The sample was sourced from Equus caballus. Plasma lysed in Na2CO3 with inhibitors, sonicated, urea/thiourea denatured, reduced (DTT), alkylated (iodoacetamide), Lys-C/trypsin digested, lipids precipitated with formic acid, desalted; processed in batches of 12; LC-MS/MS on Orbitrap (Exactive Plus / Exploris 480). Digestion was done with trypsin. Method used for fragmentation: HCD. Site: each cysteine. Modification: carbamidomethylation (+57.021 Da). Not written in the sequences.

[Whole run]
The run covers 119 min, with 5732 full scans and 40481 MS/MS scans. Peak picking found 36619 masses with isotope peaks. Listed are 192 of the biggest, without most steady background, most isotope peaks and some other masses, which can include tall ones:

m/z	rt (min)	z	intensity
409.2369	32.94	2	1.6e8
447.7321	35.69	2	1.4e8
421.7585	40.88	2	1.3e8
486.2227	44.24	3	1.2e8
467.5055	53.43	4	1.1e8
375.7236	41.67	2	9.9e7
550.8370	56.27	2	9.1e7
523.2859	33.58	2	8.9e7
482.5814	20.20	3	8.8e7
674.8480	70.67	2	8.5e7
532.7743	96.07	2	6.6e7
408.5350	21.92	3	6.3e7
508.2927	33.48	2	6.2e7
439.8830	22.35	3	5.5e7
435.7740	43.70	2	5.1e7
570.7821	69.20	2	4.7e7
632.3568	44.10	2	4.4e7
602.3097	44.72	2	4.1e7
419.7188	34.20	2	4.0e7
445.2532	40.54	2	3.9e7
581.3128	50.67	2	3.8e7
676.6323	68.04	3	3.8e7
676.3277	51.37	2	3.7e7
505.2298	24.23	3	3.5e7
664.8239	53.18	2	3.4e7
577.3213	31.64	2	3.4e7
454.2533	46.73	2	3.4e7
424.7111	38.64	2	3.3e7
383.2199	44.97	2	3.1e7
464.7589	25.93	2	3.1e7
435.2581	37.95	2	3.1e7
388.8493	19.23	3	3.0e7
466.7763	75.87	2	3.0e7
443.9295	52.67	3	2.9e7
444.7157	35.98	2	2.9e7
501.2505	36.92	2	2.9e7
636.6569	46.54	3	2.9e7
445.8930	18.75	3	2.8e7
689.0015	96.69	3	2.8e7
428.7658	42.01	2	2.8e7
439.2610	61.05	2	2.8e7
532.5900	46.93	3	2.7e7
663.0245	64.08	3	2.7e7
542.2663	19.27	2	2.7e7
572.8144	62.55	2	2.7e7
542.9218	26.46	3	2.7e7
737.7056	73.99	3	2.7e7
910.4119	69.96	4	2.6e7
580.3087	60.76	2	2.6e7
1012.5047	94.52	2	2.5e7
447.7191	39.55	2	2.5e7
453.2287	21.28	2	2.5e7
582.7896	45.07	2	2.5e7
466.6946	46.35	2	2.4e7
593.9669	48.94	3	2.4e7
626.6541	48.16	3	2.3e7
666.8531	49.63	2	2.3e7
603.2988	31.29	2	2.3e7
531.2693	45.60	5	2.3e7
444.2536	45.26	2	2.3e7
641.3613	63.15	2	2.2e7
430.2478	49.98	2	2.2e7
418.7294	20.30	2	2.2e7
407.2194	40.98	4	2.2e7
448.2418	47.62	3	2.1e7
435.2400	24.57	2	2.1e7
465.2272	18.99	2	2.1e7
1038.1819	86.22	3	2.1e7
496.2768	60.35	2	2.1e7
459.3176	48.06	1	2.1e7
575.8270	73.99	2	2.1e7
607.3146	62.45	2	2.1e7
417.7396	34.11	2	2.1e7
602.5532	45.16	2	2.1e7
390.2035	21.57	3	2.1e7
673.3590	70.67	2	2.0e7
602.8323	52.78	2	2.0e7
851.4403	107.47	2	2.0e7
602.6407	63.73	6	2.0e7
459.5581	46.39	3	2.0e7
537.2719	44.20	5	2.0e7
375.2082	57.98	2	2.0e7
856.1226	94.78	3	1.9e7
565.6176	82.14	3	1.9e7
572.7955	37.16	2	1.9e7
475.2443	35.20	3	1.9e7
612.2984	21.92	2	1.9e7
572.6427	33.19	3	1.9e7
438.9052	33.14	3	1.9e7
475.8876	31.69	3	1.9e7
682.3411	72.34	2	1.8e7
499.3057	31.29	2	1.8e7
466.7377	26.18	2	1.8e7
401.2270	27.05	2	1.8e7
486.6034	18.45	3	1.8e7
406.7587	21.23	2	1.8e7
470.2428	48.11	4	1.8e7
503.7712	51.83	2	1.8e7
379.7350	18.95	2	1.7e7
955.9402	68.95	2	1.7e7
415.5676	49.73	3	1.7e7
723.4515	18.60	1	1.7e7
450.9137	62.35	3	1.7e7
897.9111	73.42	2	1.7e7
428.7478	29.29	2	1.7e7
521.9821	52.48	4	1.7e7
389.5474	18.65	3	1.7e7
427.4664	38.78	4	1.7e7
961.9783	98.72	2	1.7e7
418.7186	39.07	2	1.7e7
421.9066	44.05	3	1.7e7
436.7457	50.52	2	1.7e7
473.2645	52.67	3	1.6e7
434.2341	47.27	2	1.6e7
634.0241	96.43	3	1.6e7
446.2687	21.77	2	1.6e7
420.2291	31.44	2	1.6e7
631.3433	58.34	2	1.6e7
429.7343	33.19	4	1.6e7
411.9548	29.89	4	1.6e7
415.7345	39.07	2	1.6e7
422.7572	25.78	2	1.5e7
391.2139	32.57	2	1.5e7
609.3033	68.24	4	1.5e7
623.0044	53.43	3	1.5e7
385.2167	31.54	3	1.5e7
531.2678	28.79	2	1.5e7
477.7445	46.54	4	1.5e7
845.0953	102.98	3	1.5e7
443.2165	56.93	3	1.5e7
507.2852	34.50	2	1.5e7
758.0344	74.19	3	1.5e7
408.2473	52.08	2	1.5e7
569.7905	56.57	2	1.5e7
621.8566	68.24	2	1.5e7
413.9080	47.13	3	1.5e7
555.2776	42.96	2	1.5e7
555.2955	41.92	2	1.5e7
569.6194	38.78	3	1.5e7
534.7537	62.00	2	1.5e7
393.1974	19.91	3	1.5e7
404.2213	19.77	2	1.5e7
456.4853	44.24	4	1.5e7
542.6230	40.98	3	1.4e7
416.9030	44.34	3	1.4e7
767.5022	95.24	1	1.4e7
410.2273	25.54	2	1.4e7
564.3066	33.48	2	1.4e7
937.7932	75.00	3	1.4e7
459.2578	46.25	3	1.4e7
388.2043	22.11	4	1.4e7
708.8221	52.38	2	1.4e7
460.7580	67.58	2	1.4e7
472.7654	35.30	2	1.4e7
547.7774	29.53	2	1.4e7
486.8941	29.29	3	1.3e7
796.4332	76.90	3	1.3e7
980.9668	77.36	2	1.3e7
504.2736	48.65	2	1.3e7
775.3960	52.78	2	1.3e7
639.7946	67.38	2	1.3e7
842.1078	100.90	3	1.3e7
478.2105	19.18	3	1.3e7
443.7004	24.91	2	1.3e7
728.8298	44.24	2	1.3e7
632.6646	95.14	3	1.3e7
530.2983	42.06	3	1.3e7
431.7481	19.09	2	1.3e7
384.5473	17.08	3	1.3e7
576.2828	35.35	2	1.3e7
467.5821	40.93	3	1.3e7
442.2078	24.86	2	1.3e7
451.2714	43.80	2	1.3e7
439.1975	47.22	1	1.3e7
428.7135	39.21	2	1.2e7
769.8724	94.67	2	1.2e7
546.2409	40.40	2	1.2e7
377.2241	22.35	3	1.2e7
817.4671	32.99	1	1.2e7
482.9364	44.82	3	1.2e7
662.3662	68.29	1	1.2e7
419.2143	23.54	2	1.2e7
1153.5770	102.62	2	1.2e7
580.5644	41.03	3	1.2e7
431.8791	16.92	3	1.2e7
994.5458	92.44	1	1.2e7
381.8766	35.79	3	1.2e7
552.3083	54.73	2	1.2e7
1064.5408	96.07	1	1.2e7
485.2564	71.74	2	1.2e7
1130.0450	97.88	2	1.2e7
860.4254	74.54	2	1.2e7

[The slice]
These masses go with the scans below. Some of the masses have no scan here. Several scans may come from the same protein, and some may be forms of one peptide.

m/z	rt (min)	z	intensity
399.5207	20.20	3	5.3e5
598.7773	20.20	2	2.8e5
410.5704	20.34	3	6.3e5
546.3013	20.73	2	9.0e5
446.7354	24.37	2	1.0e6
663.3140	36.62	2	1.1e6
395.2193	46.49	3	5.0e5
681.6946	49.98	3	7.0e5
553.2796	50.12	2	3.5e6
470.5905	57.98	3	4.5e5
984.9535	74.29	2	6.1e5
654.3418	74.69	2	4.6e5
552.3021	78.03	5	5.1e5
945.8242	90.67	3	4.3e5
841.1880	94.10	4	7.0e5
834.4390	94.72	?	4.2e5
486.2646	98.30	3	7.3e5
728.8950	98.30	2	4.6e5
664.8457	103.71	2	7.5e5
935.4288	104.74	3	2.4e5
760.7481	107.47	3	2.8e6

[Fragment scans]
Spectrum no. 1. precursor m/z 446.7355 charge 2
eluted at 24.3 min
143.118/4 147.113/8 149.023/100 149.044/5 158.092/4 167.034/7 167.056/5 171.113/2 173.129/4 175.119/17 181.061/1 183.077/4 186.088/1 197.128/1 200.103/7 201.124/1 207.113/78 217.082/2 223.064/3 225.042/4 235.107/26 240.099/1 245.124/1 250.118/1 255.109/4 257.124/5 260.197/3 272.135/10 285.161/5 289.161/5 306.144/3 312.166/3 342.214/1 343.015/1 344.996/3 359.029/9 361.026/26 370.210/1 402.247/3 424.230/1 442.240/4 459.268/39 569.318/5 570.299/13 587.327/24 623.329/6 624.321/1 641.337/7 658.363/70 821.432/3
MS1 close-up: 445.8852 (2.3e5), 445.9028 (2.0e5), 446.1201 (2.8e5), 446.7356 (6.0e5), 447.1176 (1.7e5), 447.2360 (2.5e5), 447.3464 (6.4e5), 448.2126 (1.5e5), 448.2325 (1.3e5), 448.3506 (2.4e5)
Likeliest peptide: AYAQGINR
Est. probability: 0.99
From: Citrate synthase (CS, F6XMS1)
Identified fragments:
207.113  a2
658.363  y6
459.268  y4
235.107  b2
587.327  y5
175.119  y1
570.299  y5-NH3
272.135  y2-NH3
200.103  internal-AQ
641.337  y6-NH3
257.124  internal-AQG
289.161  y2
158.092  y1-NH3
442.240  y4-NH3
143.118  internal-GI-CO
821.432  y7
402.247  y3
306.144  b3
171.113  internal-GI
370.210  internal-AQGI
186.088  internal-QG

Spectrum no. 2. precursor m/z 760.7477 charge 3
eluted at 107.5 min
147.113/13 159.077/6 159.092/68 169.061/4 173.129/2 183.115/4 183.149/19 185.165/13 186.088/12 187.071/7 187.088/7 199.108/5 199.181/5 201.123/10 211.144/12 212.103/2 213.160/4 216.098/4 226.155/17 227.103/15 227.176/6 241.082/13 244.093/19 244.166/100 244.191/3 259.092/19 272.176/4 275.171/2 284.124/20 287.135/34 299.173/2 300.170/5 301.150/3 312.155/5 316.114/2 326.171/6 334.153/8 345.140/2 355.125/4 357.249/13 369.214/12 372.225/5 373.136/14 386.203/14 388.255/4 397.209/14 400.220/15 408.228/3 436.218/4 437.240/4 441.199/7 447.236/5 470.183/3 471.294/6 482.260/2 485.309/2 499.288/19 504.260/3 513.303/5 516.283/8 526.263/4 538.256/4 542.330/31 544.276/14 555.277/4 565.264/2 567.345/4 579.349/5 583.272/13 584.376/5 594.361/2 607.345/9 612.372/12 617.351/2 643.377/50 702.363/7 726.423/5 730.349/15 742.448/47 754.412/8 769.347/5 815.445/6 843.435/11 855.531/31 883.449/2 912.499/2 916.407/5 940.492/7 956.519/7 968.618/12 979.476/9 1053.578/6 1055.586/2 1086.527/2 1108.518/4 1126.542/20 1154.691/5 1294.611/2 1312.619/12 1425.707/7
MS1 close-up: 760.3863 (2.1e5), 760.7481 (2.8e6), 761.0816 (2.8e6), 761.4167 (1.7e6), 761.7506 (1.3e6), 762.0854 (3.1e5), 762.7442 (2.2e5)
Likeliest peptide: GGEEPLPEGLFWLLVTGQIPK
Est. probability: 0.99
From: Citrate synthase (CS, F6XMS1)
Identified fragments:
244.166  y2
159.092  immonium W
643.377  y6
742.448  y7
287.135  internal-TGQ
855.531  y8
542.330  y5
1126.542  b11
284.124  internal-PEG
259.092  internal-EE
244.093  b3
183.149  internal-PL-CO
226.155  y2-H2O
227.103  internal-EP
400.220  internal-TGQI
386.203  internal-VTGQ
373.136  b4
397.209  internal-LPEG
544.276  internal-PEGLF
185.165  internal-LV-CO
241.082  internal-EE-H2O
357.249  y3
147.113  y1
583.272  b6
211.144  internal-PL
186.088  internal-GQ
968.618  y9
1312.619  b12
201.123  internal-VT
979.476  b10
607.345  internal-PLPEGL
334.153  internal-FW
187.071  internal-GE
1425.707  b13
227.176  internal-LL
159.077  internal-TG
199.181  internal-LL-CO
300.170  internal-WL
199.108  internal-EP-CO
1154.691  y10
447.236  internal-LFW
169.061  internal-GE-H2O
216.098  a3
437.240  internal-EPLP
555.277  a6
213.160  internal-LV
272.176  internal-WL-CO
355.125  b4-H2O
183.115  internal-VT-H2O
470.183  b5
504.260  internal-GLFW
1294.611  b12-H2O
173.129  internal-VT-CO
299.173  internal-GQI
316.114  internal-GEE
565.264  b6-H2O
485.309  y4
345.140  a4

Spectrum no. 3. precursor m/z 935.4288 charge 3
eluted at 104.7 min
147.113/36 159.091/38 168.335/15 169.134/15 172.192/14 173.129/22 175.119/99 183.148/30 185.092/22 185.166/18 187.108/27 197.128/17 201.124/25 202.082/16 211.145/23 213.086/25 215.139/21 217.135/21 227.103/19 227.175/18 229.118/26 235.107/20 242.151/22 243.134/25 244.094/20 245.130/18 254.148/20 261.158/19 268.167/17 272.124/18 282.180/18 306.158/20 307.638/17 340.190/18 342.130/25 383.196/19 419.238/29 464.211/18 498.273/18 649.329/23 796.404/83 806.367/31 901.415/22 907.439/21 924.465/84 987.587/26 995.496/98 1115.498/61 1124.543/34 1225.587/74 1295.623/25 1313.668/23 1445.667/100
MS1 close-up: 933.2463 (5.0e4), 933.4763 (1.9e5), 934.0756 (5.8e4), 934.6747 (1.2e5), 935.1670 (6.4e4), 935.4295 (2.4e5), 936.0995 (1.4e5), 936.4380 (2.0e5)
Likeliest peptide: LDWSHNFTNMLGYTEAQFTELMR
Est. probability: 0.99
From: Citrate synthase (CS, F6XMS1)
Identified fragments:
1445.667  y12
175.119  y1
995.496  y8
924.465  y7
796.404  y6
1225.587  y10
1115.498  b9
159.091  immonium W
1124.543  y9
419.238  y3
229.118  b2
243.134  internal-EL
201.124  a2
649.329  y5
215.139  internal-EL-CO
907.439  y7-NH3
217.135  internal-ML-CO
306.158  y2
245.130  internal-ML

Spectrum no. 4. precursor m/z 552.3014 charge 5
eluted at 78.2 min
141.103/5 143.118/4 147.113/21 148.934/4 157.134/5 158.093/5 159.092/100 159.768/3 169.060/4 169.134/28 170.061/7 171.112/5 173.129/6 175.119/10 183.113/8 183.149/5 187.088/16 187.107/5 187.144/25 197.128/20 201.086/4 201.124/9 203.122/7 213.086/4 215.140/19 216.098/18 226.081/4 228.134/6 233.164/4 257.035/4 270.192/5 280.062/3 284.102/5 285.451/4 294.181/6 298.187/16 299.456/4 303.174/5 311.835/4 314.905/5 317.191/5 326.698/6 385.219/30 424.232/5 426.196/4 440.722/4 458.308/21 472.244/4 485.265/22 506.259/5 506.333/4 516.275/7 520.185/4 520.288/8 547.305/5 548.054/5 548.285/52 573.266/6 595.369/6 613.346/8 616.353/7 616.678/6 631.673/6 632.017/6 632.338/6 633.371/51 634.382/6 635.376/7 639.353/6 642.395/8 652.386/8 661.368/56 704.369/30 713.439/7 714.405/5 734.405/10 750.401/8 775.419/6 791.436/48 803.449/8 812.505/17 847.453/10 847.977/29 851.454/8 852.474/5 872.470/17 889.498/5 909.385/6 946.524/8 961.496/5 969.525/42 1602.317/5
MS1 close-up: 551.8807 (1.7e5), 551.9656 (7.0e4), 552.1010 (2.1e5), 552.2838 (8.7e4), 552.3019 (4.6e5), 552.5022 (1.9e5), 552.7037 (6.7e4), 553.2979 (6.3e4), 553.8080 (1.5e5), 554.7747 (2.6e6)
Likeliest peptide: LRDYIWNTLNSGRVVPGYGHAVLR with an M+1 precursor
Est. probability: 0.99
From: Citrate synthase (CS, F6XMS1)
Identified fragments:
159.092  immonium W
661.368  b5
548.285  b4
633.371  a5
791.436  y15²⁺
969.525  y9
385.219  b3
847.977  y16²⁺
169.134  internal-VP-CO
187.144  internal-TL-CO
485.265  y9²⁺
458.308  y4
197.128  internal-VP
215.140  internal-TL
216.098  internal-NT
872.470  y8
298.187  y5²⁺
847.453  b6
175.119  y1
734.405  y14²⁺
946.524  y18-H2O²⁺
652.386  y6
520.288  a4
326.698  y6²⁺
595.369  y5
228.134  internal-LN
158.093  y1-NH3
270.192  b2
889.498  y17-H2O²⁺
961.496  b7
171.112  internal-AV
424.232  b6²⁺
143.118  internal-AV-CO
472.244  b7-H2O²⁺

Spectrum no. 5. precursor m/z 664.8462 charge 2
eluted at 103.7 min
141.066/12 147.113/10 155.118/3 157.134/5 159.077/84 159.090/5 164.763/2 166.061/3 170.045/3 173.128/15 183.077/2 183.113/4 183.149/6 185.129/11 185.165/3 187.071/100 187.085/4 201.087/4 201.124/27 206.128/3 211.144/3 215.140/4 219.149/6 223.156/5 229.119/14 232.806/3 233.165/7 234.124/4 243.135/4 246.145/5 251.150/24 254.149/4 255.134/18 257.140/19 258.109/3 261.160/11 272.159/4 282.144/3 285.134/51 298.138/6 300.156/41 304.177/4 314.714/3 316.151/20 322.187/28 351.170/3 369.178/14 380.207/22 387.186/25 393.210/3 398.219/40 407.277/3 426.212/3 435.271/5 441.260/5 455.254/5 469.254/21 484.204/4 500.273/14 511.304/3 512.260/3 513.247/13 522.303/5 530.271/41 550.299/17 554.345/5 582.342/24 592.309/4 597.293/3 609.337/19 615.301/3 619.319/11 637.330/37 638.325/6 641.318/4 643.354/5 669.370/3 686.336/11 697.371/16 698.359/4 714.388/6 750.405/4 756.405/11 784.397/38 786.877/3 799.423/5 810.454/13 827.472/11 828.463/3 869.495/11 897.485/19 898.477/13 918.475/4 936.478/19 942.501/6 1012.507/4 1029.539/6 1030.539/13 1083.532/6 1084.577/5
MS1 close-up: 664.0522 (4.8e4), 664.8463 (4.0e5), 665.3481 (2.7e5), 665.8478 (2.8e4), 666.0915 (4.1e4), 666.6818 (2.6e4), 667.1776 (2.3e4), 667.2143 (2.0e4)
Likeliest peptide: DALSDLALHFLN
Est. probability: 0.99
From: T-complex protein 1 subunit delta (CCT4, F6Z6Q7)
Identified fragments:
187.071  b2
159.077  a2
530.271  y4
300.156  b3
398.219  internal-LHF
322.187  internal-ALH
387.186  b4
469.254  internal-ALHF
316.151  internal-LSD
936.478  b9
697.371  y6-NH3
229.119  y2-NH3
369.178  b4-H2O
513.247  y4-NH3
810.454  y7-NH3
827.472  y7
686.336  b7
1083.532  b10
1029.539  y9
714.388  y6
298.138  internal-LSD-H2O
942.501  y8
435.271  internal-LALH
643.354  y5
799.423  b8
246.145  y2
272.159  a3
1012.507  y9-NH3
918.475  b9-H2O
484.204  b5-H2O
615.301  b6
282.144  b3-H2O
393.210  y3
512.260  y4-H2O
511.304  internal-LHFL
597.293  b6-H2O

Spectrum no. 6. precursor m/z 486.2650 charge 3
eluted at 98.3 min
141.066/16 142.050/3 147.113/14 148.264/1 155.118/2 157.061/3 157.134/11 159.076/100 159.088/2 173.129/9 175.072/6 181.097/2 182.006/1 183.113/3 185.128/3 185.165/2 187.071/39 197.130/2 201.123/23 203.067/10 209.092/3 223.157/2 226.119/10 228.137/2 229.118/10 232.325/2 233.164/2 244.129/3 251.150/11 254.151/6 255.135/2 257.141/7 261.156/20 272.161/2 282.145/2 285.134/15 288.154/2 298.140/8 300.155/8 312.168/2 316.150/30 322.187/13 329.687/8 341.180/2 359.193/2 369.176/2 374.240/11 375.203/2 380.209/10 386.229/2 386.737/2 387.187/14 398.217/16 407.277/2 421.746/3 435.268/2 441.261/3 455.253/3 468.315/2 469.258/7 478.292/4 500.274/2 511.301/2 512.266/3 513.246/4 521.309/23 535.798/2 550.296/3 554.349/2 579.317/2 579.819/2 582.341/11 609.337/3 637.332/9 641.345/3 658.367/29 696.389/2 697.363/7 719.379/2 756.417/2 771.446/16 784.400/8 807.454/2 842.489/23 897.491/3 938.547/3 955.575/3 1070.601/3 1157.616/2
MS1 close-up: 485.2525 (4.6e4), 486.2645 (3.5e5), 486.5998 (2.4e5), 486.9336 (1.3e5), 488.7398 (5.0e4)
Compared with scan 5, this peptide measures about 128.10 Da heavier. Recurring here: scan 5's b2, b3 and b4. Shifted by that mass: scan 5's y2 to 374.240 (y3 here), y3 to 521.309 (y4 here), y4 to 658.367 (y5 here), y5 to 771.446 (y6 here), y6 to 842.489 (y7 here).
Likeliest peptide: DALSDLALHFLNK
Est. probability: 0.99
From: T-complex protein 1 subunit delta (CCT4, F6Z6Q7)
Identified fragments:
159.076  a2
187.071  b2
316.150  internal-LSD
658.367  y5
521.309  y4
842.489  y7
201.123  internal-LS
261.156  y2
398.217  internal-LHF
771.446  y6
285.134  internal-HF
387.187  b4
147.113  y1
322.187  internal-ALH
251.150  internal-LH
157.134  internal-AL-CO
374.240  y3
229.118  internal-DL
203.067  internal-SD
173.129  internal-LS-CO
300.155  b3
298.140  internal-LSD-H2O
329.687  y5²⁺
469.258  internal-ALHF
257.141  internal-HF-CO
175.072  internal-SD-CO
478.292  y8²⁺
1070.601  y9
185.128  internal-AL
244.129  y2-NH3
183.113  internal-LS-H2O
421.746  y7²⁺
955.575  y8
641.345  y5-NH3
938.547  y8-NH3
369.176  b4-H2O
511.301  internal-LHFL
579.819  y10²⁺+i
579.317  y10²⁺
386.229  y6²⁺
535.798  y9²⁺
359.193  a4
435.268  internal-LALH
272.161  a3
223.157  internal-LH-CO
282.145  b3-H2O
375.203  internal-FLN

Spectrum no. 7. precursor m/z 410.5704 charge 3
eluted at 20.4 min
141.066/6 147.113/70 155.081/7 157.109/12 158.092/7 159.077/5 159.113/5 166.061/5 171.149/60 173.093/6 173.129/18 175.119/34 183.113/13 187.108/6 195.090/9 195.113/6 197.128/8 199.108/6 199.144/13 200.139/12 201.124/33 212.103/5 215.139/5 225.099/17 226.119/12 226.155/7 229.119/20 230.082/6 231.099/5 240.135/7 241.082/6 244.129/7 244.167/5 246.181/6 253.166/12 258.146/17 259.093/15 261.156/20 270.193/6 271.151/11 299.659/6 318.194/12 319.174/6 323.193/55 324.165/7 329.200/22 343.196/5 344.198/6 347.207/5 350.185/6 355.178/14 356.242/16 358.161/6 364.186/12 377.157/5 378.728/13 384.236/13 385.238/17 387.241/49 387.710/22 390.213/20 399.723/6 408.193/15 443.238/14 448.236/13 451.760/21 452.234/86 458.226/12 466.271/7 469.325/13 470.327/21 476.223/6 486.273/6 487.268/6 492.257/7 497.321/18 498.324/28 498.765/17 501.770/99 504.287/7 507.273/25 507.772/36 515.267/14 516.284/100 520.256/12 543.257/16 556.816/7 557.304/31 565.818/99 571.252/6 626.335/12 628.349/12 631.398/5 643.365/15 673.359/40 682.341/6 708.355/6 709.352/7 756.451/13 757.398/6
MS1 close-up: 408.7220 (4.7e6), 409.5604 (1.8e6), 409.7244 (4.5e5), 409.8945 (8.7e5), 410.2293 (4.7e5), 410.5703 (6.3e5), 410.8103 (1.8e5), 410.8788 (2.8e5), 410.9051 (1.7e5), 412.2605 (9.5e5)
Likeliest peptide: VVEEIRSRGGK
Est. probability: 0.98
From: Peroxisomal multifunctional enzyme type 2 (HSD17B4, A0A3Q2L8I3)
Identified fragments:
516.284  y9²⁺
565.818  y10²⁺
147.113  y1
171.149  a2
387.241  y7²⁺
507.772  y9-NH3²⁺
557.304  y10-NH3²⁺
451.760  y8²⁺
261.156  y3
643.365  y6-NH3
756.451  y7-NH3
199.144  b2
378.728  y7-NH3²⁺
271.151  internal-RGG
504.287  y5
556.816  y10-H2O²⁺
244.129  y3-NH3
187.108  y2-NH3
487.268  y5-NH3
358.161  internal-VEE

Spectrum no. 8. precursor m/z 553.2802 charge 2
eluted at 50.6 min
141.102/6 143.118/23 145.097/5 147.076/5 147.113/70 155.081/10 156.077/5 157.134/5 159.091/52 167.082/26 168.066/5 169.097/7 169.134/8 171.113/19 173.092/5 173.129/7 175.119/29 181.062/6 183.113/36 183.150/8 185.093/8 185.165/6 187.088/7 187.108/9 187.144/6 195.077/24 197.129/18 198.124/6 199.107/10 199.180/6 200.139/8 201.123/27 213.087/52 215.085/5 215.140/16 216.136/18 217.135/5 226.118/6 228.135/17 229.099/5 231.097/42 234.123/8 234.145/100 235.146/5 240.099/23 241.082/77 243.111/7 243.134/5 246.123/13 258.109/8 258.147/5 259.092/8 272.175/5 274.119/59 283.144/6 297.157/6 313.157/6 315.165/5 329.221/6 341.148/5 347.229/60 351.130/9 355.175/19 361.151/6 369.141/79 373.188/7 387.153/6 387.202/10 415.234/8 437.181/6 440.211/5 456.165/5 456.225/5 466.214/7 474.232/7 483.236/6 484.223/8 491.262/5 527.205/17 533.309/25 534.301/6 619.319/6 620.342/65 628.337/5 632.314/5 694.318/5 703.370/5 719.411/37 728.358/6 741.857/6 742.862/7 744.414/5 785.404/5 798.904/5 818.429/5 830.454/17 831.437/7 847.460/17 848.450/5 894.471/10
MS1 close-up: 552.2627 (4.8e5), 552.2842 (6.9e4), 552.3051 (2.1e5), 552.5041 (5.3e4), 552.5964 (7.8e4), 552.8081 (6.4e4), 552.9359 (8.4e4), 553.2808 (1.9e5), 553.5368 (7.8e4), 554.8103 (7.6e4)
Likeliest peptide: EEQVSWLSK
Est. probability: 0.99
From: Citrate synthase (CS, F6XMS1)
Identified fragments:
234.145  y2
369.141  b3-H2O
241.082  b2-H2O
147.113  y1
620.342  y5
347.229  y3
274.119  internal-SW
159.091  immonium W
231.097  a2
719.411  y6
183.113  internal-LS-H2O
201.123  internal-LS
533.309  y4
240.099  internal-EQ-H2O
355.175  internal-VSW-H2O
216.136  y2-H2O
830.454  y7-NH3
228.135  internal-QV
847.460  y7
246.123  internal-SW-CO
387.202  internal-SWL
187.108  internal-VS
415.234  y7-H2O²⁺
200.139  internal-QV-CO
258.109  internal-EQ
259.092  b2
169.097  internal-VS-H2O
474.232  internal-SWLS
373.188  internal-VSW
173.129  internal-LS-CO
297.157  internal-QVS-H2O
387.153  b3
329.221  y3-H2O
315.165  internal-QVS

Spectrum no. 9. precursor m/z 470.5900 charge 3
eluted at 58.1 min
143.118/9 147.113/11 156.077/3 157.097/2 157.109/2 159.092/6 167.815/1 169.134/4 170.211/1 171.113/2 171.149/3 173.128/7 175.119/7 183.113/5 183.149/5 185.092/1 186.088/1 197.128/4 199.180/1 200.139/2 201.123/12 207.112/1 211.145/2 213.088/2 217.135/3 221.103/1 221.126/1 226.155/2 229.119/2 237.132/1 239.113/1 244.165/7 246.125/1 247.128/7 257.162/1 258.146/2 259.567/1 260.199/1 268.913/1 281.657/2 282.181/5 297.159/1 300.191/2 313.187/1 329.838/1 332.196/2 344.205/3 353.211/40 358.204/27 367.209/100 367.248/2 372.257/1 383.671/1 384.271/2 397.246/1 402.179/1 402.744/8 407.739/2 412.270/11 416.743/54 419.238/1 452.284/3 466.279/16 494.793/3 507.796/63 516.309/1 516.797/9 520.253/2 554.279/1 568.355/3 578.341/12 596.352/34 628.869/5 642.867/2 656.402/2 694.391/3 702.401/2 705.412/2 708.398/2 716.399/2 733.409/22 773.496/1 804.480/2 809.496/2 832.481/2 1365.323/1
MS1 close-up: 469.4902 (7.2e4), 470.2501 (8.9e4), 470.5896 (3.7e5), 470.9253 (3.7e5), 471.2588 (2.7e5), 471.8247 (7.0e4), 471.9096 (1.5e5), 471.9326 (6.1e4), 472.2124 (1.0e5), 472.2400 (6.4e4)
Likeliest peptide: RAALPSHVVTMLD
Est. probability: 0.99
From: Citrate synthase (CS, F6XMS1)
Identified fragments:
367.209  b7²⁺
507.796  b10-H2O²⁺
416.743  b8²⁺
596.352  b6
358.204  b7-H2O²⁺
733.409  b7
466.279  b9²⁺
578.341  b6-H2O
201.123  internal-VT
412.270  b4
516.797  b10²⁺
173.128  internal-VT-CO
247.128  y2
282.181  internal-ALP
183.149  internal-LP-CO
183.113  internal-VT-H2O
568.355  a6
705.412  a7
407.739  b8-H2O²⁺
229.119  y2-H2O
804.480  a8
384.271  a4
300.191  internal-VVT
832.481  b8
211.145  internal-LP
157.097  internal-PS-CO
185.092  internal-PS
237.132  internal-HV

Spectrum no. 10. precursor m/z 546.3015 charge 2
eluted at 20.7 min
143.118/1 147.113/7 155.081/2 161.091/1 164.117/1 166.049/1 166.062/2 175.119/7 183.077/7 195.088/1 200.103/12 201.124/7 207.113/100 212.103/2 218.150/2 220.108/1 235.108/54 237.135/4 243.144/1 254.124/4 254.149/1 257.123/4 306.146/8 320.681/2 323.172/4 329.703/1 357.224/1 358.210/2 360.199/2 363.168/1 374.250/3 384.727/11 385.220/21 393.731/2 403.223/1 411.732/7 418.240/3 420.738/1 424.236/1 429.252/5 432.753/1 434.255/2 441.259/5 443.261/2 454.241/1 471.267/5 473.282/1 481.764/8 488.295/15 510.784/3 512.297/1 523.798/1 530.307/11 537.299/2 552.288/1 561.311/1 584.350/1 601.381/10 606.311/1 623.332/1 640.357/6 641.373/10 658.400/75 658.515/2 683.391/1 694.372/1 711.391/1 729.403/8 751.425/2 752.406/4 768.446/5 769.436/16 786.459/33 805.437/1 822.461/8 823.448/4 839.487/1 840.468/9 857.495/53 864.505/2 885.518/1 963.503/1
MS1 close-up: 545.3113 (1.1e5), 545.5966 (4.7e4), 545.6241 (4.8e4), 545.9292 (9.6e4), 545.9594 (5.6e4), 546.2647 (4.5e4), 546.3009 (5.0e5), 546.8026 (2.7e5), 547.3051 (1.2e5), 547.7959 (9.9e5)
Relative to scan 1, the neutral mass is about 199.13 Da heavier. Recurring here: that scan's b2 and b3. Moved by the same mass: that scan's y1 to 374.250 (y3 here), y2 to 488.295 (y4 here), y3 to 601.381 (y5 here), y4 to 658.400 (y6 here), y5 to 786.459 (y7 here).
Likeliest peptide: AYAQGINRAK
Est. probability: 0.99
From: Citrate synthase (CS, F6XMS1)
Identified fragments:
207.113  a2
658.400  y6
235.108  b2
857.495  y8
786.459  y7
385.220  y7-NH3²⁺
769.436  y7-NH3
488.295  y4
200.103  internal-AQ
601.381  y5
641.373  y6-NH3
840.468  y8-NH3
306.146  b3
201.124  y2-NH3
147.113  y1
471.267  y4-NH3
441.259  internal-GINR
429.252  y8²⁺
257.123  internal-AQG
374.250  y3
510.784  y9²⁺
393.731  y7²⁺
537.299  p-H2O²⁺
218.150  y2
420.738  y8-NH3²⁺
584.350  y5-NH3
329.703  y6²⁺
363.168  internal-YAQ
357.224  y3-NH3

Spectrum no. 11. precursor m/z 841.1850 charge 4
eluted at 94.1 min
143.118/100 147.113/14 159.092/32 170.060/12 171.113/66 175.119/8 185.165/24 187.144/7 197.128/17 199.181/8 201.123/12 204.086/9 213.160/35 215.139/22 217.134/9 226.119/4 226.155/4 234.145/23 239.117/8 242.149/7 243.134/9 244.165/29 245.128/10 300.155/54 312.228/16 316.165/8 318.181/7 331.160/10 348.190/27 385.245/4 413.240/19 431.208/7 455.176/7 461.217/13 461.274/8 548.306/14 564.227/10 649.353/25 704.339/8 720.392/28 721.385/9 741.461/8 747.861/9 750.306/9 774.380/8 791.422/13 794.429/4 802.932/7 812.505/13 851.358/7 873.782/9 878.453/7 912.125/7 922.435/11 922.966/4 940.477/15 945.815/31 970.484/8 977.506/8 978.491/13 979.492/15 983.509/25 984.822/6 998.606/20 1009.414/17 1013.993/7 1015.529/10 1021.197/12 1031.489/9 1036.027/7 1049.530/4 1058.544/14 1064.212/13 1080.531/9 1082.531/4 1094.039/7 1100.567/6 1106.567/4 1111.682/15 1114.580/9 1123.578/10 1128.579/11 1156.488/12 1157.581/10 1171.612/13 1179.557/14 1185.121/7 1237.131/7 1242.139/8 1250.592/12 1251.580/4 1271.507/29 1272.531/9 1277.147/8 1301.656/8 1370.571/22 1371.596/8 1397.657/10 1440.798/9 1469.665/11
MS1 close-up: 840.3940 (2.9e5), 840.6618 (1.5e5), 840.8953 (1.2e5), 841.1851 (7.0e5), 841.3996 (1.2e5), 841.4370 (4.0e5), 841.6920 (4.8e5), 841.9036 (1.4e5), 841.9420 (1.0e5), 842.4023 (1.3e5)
Likeliest peptide: GIEILTDMSRPVELSDRETLLN[+0.9840]SAATSLNSK
Est. probability: 0.90
Also possible: GIEILTDMSRPVELSDRETLLNSAATSLNSK with an M+1 precursor 0.05
From: T-complex protein 1 subunit delta (CCT4, F6Z6Q7)
Identified fragments for the first candidate:
143.118  a2
171.113  b2
300.155  b3
720.392  y7
348.190  y3
649.353  y6
234.145  y2
413.240  b4
147.113  y1
548.306  y5
791.422  y8
1128.579  b20²⁺
1123.578  y21²⁺
331.160  y3-NH3
1114.580  y21-H2O²⁺
461.274  y4
1277.147  b23-H2O²⁺
1301.656  y24-H2O²⁺
878.453  y9
1185.121  b21²⁺
385.245  a4
794.429  y15-H2O²⁺
1106.567  y11

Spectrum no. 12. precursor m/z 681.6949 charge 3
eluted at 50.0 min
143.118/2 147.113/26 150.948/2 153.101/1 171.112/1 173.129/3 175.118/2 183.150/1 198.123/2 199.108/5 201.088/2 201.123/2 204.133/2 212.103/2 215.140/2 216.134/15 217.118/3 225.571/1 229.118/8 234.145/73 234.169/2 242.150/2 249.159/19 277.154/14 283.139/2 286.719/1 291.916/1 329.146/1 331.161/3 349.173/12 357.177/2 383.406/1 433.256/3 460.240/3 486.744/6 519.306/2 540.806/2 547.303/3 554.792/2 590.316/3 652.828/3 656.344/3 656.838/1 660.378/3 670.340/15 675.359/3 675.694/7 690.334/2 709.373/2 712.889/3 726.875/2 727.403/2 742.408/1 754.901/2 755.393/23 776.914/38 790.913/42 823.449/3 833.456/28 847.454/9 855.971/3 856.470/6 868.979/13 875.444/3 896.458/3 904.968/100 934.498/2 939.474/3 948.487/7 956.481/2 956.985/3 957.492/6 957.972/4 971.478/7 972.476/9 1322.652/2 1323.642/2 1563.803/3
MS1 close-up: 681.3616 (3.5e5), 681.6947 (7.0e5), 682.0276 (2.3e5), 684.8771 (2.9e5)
Likeliest peptide: IYRNLYREGSSIGAIDSK with an M+1 precursor
Est. probability: 0.99
From: Citrate synthase (CS, F6XMS1)
Identified fragments:
904.968  b16²⁺
234.145  y2
790.913  b14²⁺
147.113  y1
755.393  b13²⁺
249.159  a2
216.134  y2-H2O
670.340  b11²⁺
277.154  b2
349.173  y3
847.454  b15²⁺
229.118  internal-ID
675.694  p-NH3³⁺
948.487  b17²⁺
957.492  y17-NH3²⁺+2i
675.359  p-H2O³⁺
331.161  y3-H2O
896.458  b16-NH3²⁺
956.985  y17-NH3²⁺+i
1563.803  b14-NH3
939.474  b17-H2O²⁺
660.378  b5
590.316  y6
217.118  y2-NH3
823.449  b6
173.129  internal-SI-CO
547.303  b4
433.256  b3
201.123  internal-SI
726.875  b12²⁺
1322.652  b11-NH3
519.306  a4
956.481  y17-NH3²⁺
242.150  internal-IGA
554.792  b8²⁺
143.118  internal-IG-CO
357.177  internal-GAID
171.112  internal-IG

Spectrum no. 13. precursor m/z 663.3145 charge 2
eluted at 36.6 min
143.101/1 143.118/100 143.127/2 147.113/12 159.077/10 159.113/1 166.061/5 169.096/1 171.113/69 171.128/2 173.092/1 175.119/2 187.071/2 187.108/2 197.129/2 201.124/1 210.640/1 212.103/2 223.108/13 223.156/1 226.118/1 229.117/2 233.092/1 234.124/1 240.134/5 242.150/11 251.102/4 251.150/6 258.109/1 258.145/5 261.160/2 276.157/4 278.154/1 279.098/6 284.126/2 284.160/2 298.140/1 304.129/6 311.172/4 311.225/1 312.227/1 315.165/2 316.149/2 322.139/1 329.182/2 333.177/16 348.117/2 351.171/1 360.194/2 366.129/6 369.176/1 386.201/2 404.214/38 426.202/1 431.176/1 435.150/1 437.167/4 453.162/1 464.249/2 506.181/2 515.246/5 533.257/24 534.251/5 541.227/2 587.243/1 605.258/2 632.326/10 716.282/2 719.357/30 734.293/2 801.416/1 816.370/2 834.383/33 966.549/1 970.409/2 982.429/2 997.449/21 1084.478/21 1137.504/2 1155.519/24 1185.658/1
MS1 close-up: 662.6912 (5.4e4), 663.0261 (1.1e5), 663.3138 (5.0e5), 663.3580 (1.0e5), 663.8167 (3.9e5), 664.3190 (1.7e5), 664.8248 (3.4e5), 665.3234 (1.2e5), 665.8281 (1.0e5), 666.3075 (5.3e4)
Likeliest peptide: AVASYDSVEAGEK
Est. probability: 0.99
From: Peroxisomal multifunctional enzyme type 2 (HSD17B4, A0A3Q2L8I3)
Identified fragments:
143.118  a2
171.113  b2
404.214  y4
834.383  y8
719.357  y7
1155.519  y11
533.257  y5
1084.478  y10
997.449  y9
333.177  y3
223.108  internal-SY-CO
147.113  y1
242.150  b3
632.326  y6
159.077  internal-AS
279.098  internal-YD
366.129  internal-SYD
304.129  internal-ASY-H2O
258.145  y2-H2O
515.246  y5-H2O
437.167  internal-ASYD
311.172  b4-H2O
251.102  internal-SY
276.157  y2
187.071  internal-GE
1137.504  y11-H2O
229.117  internal-VE
386.201  y4-H2O
187.108  internal-SV
816.370  y8-H2O
329.182  b4
315.165  y3-H2O
348.117  internal-SYD-H2O
316.149  y3-NH3
233.092  internal-SY-H2O
201.124  internal-VE-CO
453.162  internal-SYDS
431.176  internal-DSVE
322.139  internal-ASY
169.096  internal-SV-H2O
159.113  internal-SV-CO
258.109  internal-EAG

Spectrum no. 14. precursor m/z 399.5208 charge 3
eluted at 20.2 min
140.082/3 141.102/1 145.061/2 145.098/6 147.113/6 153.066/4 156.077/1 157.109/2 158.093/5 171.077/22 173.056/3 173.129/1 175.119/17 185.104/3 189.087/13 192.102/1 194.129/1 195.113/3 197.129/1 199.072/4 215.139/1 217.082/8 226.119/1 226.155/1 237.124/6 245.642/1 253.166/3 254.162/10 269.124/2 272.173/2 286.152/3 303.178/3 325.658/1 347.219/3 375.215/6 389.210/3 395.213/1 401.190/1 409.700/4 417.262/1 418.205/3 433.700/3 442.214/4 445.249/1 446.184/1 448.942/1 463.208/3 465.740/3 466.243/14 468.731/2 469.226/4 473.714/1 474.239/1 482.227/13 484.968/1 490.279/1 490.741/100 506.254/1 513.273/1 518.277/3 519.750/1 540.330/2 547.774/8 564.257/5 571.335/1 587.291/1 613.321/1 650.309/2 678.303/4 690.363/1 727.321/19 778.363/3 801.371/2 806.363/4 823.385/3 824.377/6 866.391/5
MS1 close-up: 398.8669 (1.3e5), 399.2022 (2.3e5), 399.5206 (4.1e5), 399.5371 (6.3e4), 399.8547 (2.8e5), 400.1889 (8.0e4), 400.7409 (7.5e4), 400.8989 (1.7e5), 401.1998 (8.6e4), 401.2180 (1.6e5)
Likeliest peptide: TDPRYTCQR
Est. probability: 0.99
From: Citrate synthase (CS, F6XMS1)
Identified fragments:
490.741  y7²⁺
727.321  y5
175.119  y1
189.087  a2
482.227  y7-NH3²⁺
254.162  internal-PR
217.082  b2
866.391  y6-NH3
158.093  y1-NH3
564.257  y4
806.363  internal-PRYTCQ
678.303  internal-PRYTC
199.072  b2-H2O
442.214  y6²⁺
303.178  y2
463.208  y3
286.152  y2-NH3
433.700  y6-NH3²⁺
518.277  internal-PRYT
157.109  y1-H2O
446.184  y3-NH3

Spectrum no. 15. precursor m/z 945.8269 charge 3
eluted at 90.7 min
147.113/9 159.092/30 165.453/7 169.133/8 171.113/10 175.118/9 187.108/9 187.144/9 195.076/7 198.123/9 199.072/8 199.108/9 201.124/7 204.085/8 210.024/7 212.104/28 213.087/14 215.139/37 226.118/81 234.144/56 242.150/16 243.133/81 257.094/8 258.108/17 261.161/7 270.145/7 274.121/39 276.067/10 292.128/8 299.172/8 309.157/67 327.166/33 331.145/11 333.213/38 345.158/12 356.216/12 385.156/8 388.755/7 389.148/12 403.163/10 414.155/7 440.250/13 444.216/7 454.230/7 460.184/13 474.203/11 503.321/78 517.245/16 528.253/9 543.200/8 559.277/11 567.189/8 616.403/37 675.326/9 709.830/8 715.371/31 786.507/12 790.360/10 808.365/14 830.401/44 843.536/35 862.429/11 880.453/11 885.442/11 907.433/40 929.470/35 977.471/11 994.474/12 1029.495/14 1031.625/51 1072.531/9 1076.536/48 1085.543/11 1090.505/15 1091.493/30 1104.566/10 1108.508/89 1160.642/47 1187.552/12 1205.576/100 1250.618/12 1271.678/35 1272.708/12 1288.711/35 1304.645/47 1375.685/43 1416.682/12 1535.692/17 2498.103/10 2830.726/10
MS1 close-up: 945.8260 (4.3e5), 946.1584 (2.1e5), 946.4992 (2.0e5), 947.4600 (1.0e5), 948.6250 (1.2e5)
Likeliest peptide: KICDFGSVSNPQTIQESTGGIIGLVSK
Est. probability: 0.99
From: Peroxisomal multifunctional enzyme type 2 (HSD17B4, A0A3Q2L8I3)
Identified fragments:
1205.576  b11
1108.508  b10
226.118  internal-PQ
503.321  y5
309.157  internal-PQT-H2O
234.144  y2
1031.625  y11
1160.642  y12
907.433  b8
274.121  internal-IC
333.213  y3
616.403  y6
215.139  y4-NH3²⁺
843.536  y9
1288.711  y13
1271.678  y13-NH3
327.166  internal-PQT
1091.493  b10-NH3
212.104  internal-NP
258.108  internal-QE
517.245  b4
242.150  internal-IQ
1090.505  b10-H2O
808.365  b7
440.250  internal-PQTI
786.507  y8
1187.552  b11-H2O
994.474  b9
389.148  internal-ICD
171.113  internal-GI
790.360  b7-H2O
276.067  internal-CD
187.108  internal-SV
198.123  internal-PQ-CO
147.113  y1
292.128  internal-FGS

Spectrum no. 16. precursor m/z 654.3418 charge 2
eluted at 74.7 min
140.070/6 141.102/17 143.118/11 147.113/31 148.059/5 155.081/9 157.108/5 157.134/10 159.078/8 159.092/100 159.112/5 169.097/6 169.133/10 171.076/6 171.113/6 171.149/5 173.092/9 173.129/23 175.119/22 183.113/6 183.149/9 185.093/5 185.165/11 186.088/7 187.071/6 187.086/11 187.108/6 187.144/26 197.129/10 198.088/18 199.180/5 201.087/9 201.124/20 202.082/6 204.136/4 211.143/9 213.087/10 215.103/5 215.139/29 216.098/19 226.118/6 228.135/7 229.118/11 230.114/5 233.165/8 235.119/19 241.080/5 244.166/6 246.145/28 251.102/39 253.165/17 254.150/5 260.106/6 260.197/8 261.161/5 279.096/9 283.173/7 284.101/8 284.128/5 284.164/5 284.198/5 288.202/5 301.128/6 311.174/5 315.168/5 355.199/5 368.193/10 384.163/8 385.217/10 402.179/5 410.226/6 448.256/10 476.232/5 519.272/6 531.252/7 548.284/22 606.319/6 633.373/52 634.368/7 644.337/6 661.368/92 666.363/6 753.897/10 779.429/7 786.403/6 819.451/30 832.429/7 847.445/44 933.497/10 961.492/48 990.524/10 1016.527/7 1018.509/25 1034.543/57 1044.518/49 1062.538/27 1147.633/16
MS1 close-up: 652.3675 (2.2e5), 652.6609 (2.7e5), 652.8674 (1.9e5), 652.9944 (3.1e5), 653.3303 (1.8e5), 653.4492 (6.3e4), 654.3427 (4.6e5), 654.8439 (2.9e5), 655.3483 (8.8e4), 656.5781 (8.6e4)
Likeliest peptide: LRDYIWNTLN
Est. probability: 0.99
From: Citrate synthase (CS, F6XMS1)
Identified fragments:
159.092  immonium W
661.368  b5
1034.543  a8
633.373  a5
1044.518  b8-H2O
961.492  b7
847.445  b6
819.451  a6
246.145  y2
1062.538  b8
548.284  b4
253.165  b2-NH3
229.118  y2-NH3
385.217  b3
368.193  b3-NH3
933.497  a7
228.135  y2-H2O
531.252  b4-NH3
644.337  b5-NH3
402.179  internal-WNT

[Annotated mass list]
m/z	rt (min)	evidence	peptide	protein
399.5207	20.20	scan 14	TDPRYTCQR	Citrate synthase (F6XMS1)
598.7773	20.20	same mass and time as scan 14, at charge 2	TDPRYTCQR	Citrate synthase (F6XMS1)
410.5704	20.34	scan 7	VVEEIRSRGGK	HSD17B4
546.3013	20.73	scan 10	AYAQGINRAK	Citrate synthase (F6XMS1)
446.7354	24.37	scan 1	AYAQGINR	Citrate synthase (F6XMS1)
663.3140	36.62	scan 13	AVASYDSVEAGEK	HSD17B4
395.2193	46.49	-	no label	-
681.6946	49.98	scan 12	IYRNLYREGSSIGAIDSK with an M+1 precursor	Citrate synthase (F6XMS1)
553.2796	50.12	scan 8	EEQVSWLSK	Citrate synthase (F6XMS1)
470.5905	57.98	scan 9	RAALPSHVVTMLD	Citrate synthase (F6XMS1)
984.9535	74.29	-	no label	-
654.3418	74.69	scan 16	LRDYIWNTLN	Citrate synthase (F6XMS1)
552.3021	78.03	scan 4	LRDYIWNTLNSGRVVPGYGHAVLR with an M+1 precursor	Citrate synthase (F6XMS1)
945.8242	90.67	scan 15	KICDFGSVSNPQTIQESTGGIIGLVSK	HSD17B4
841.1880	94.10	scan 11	GIEILTDMSRPVELSDRETLLN[+0.9840]SAATSLNSK	CCT4
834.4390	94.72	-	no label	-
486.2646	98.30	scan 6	DALSDLALHFLNK	CCT4
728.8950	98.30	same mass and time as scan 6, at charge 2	DALSDLALHFLNK	CCT4
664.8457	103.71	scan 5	DALSDLALHFLN	CCT4
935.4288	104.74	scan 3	LDWSHNFTNMLGYTEAQFTELMR	Citrate synthase (F6XMS1)
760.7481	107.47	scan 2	GGEEPLPEGLFWLLVTGQIPK	Citrate synthase (F6XMS1)

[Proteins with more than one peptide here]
- Scans 1, 2, 3, 4, 8, 9, 10, 12, 14 and 16: 10 peptides of Citrate synthase (CS, F6XMS1). These scans cover residues 110-139, 144-156, 184-193, 216-256, 328-351 and 353-361 of its 436 residues.
- Scans 5, 6 and 11: 3 peptides of T-complex protein 1 subunit delta (CCT4, F6Z6Q7). These scans cover residues 144-174 and 307-319 of its 539 residues.
- Scans 7, 13 and 15: 3 peptides of Peroxisomal multifunctional enzyme type 2 (HSD17B4, A0A3Q2L8I3). These scans cover residues 293-316 and 510-536 of its 970 residues.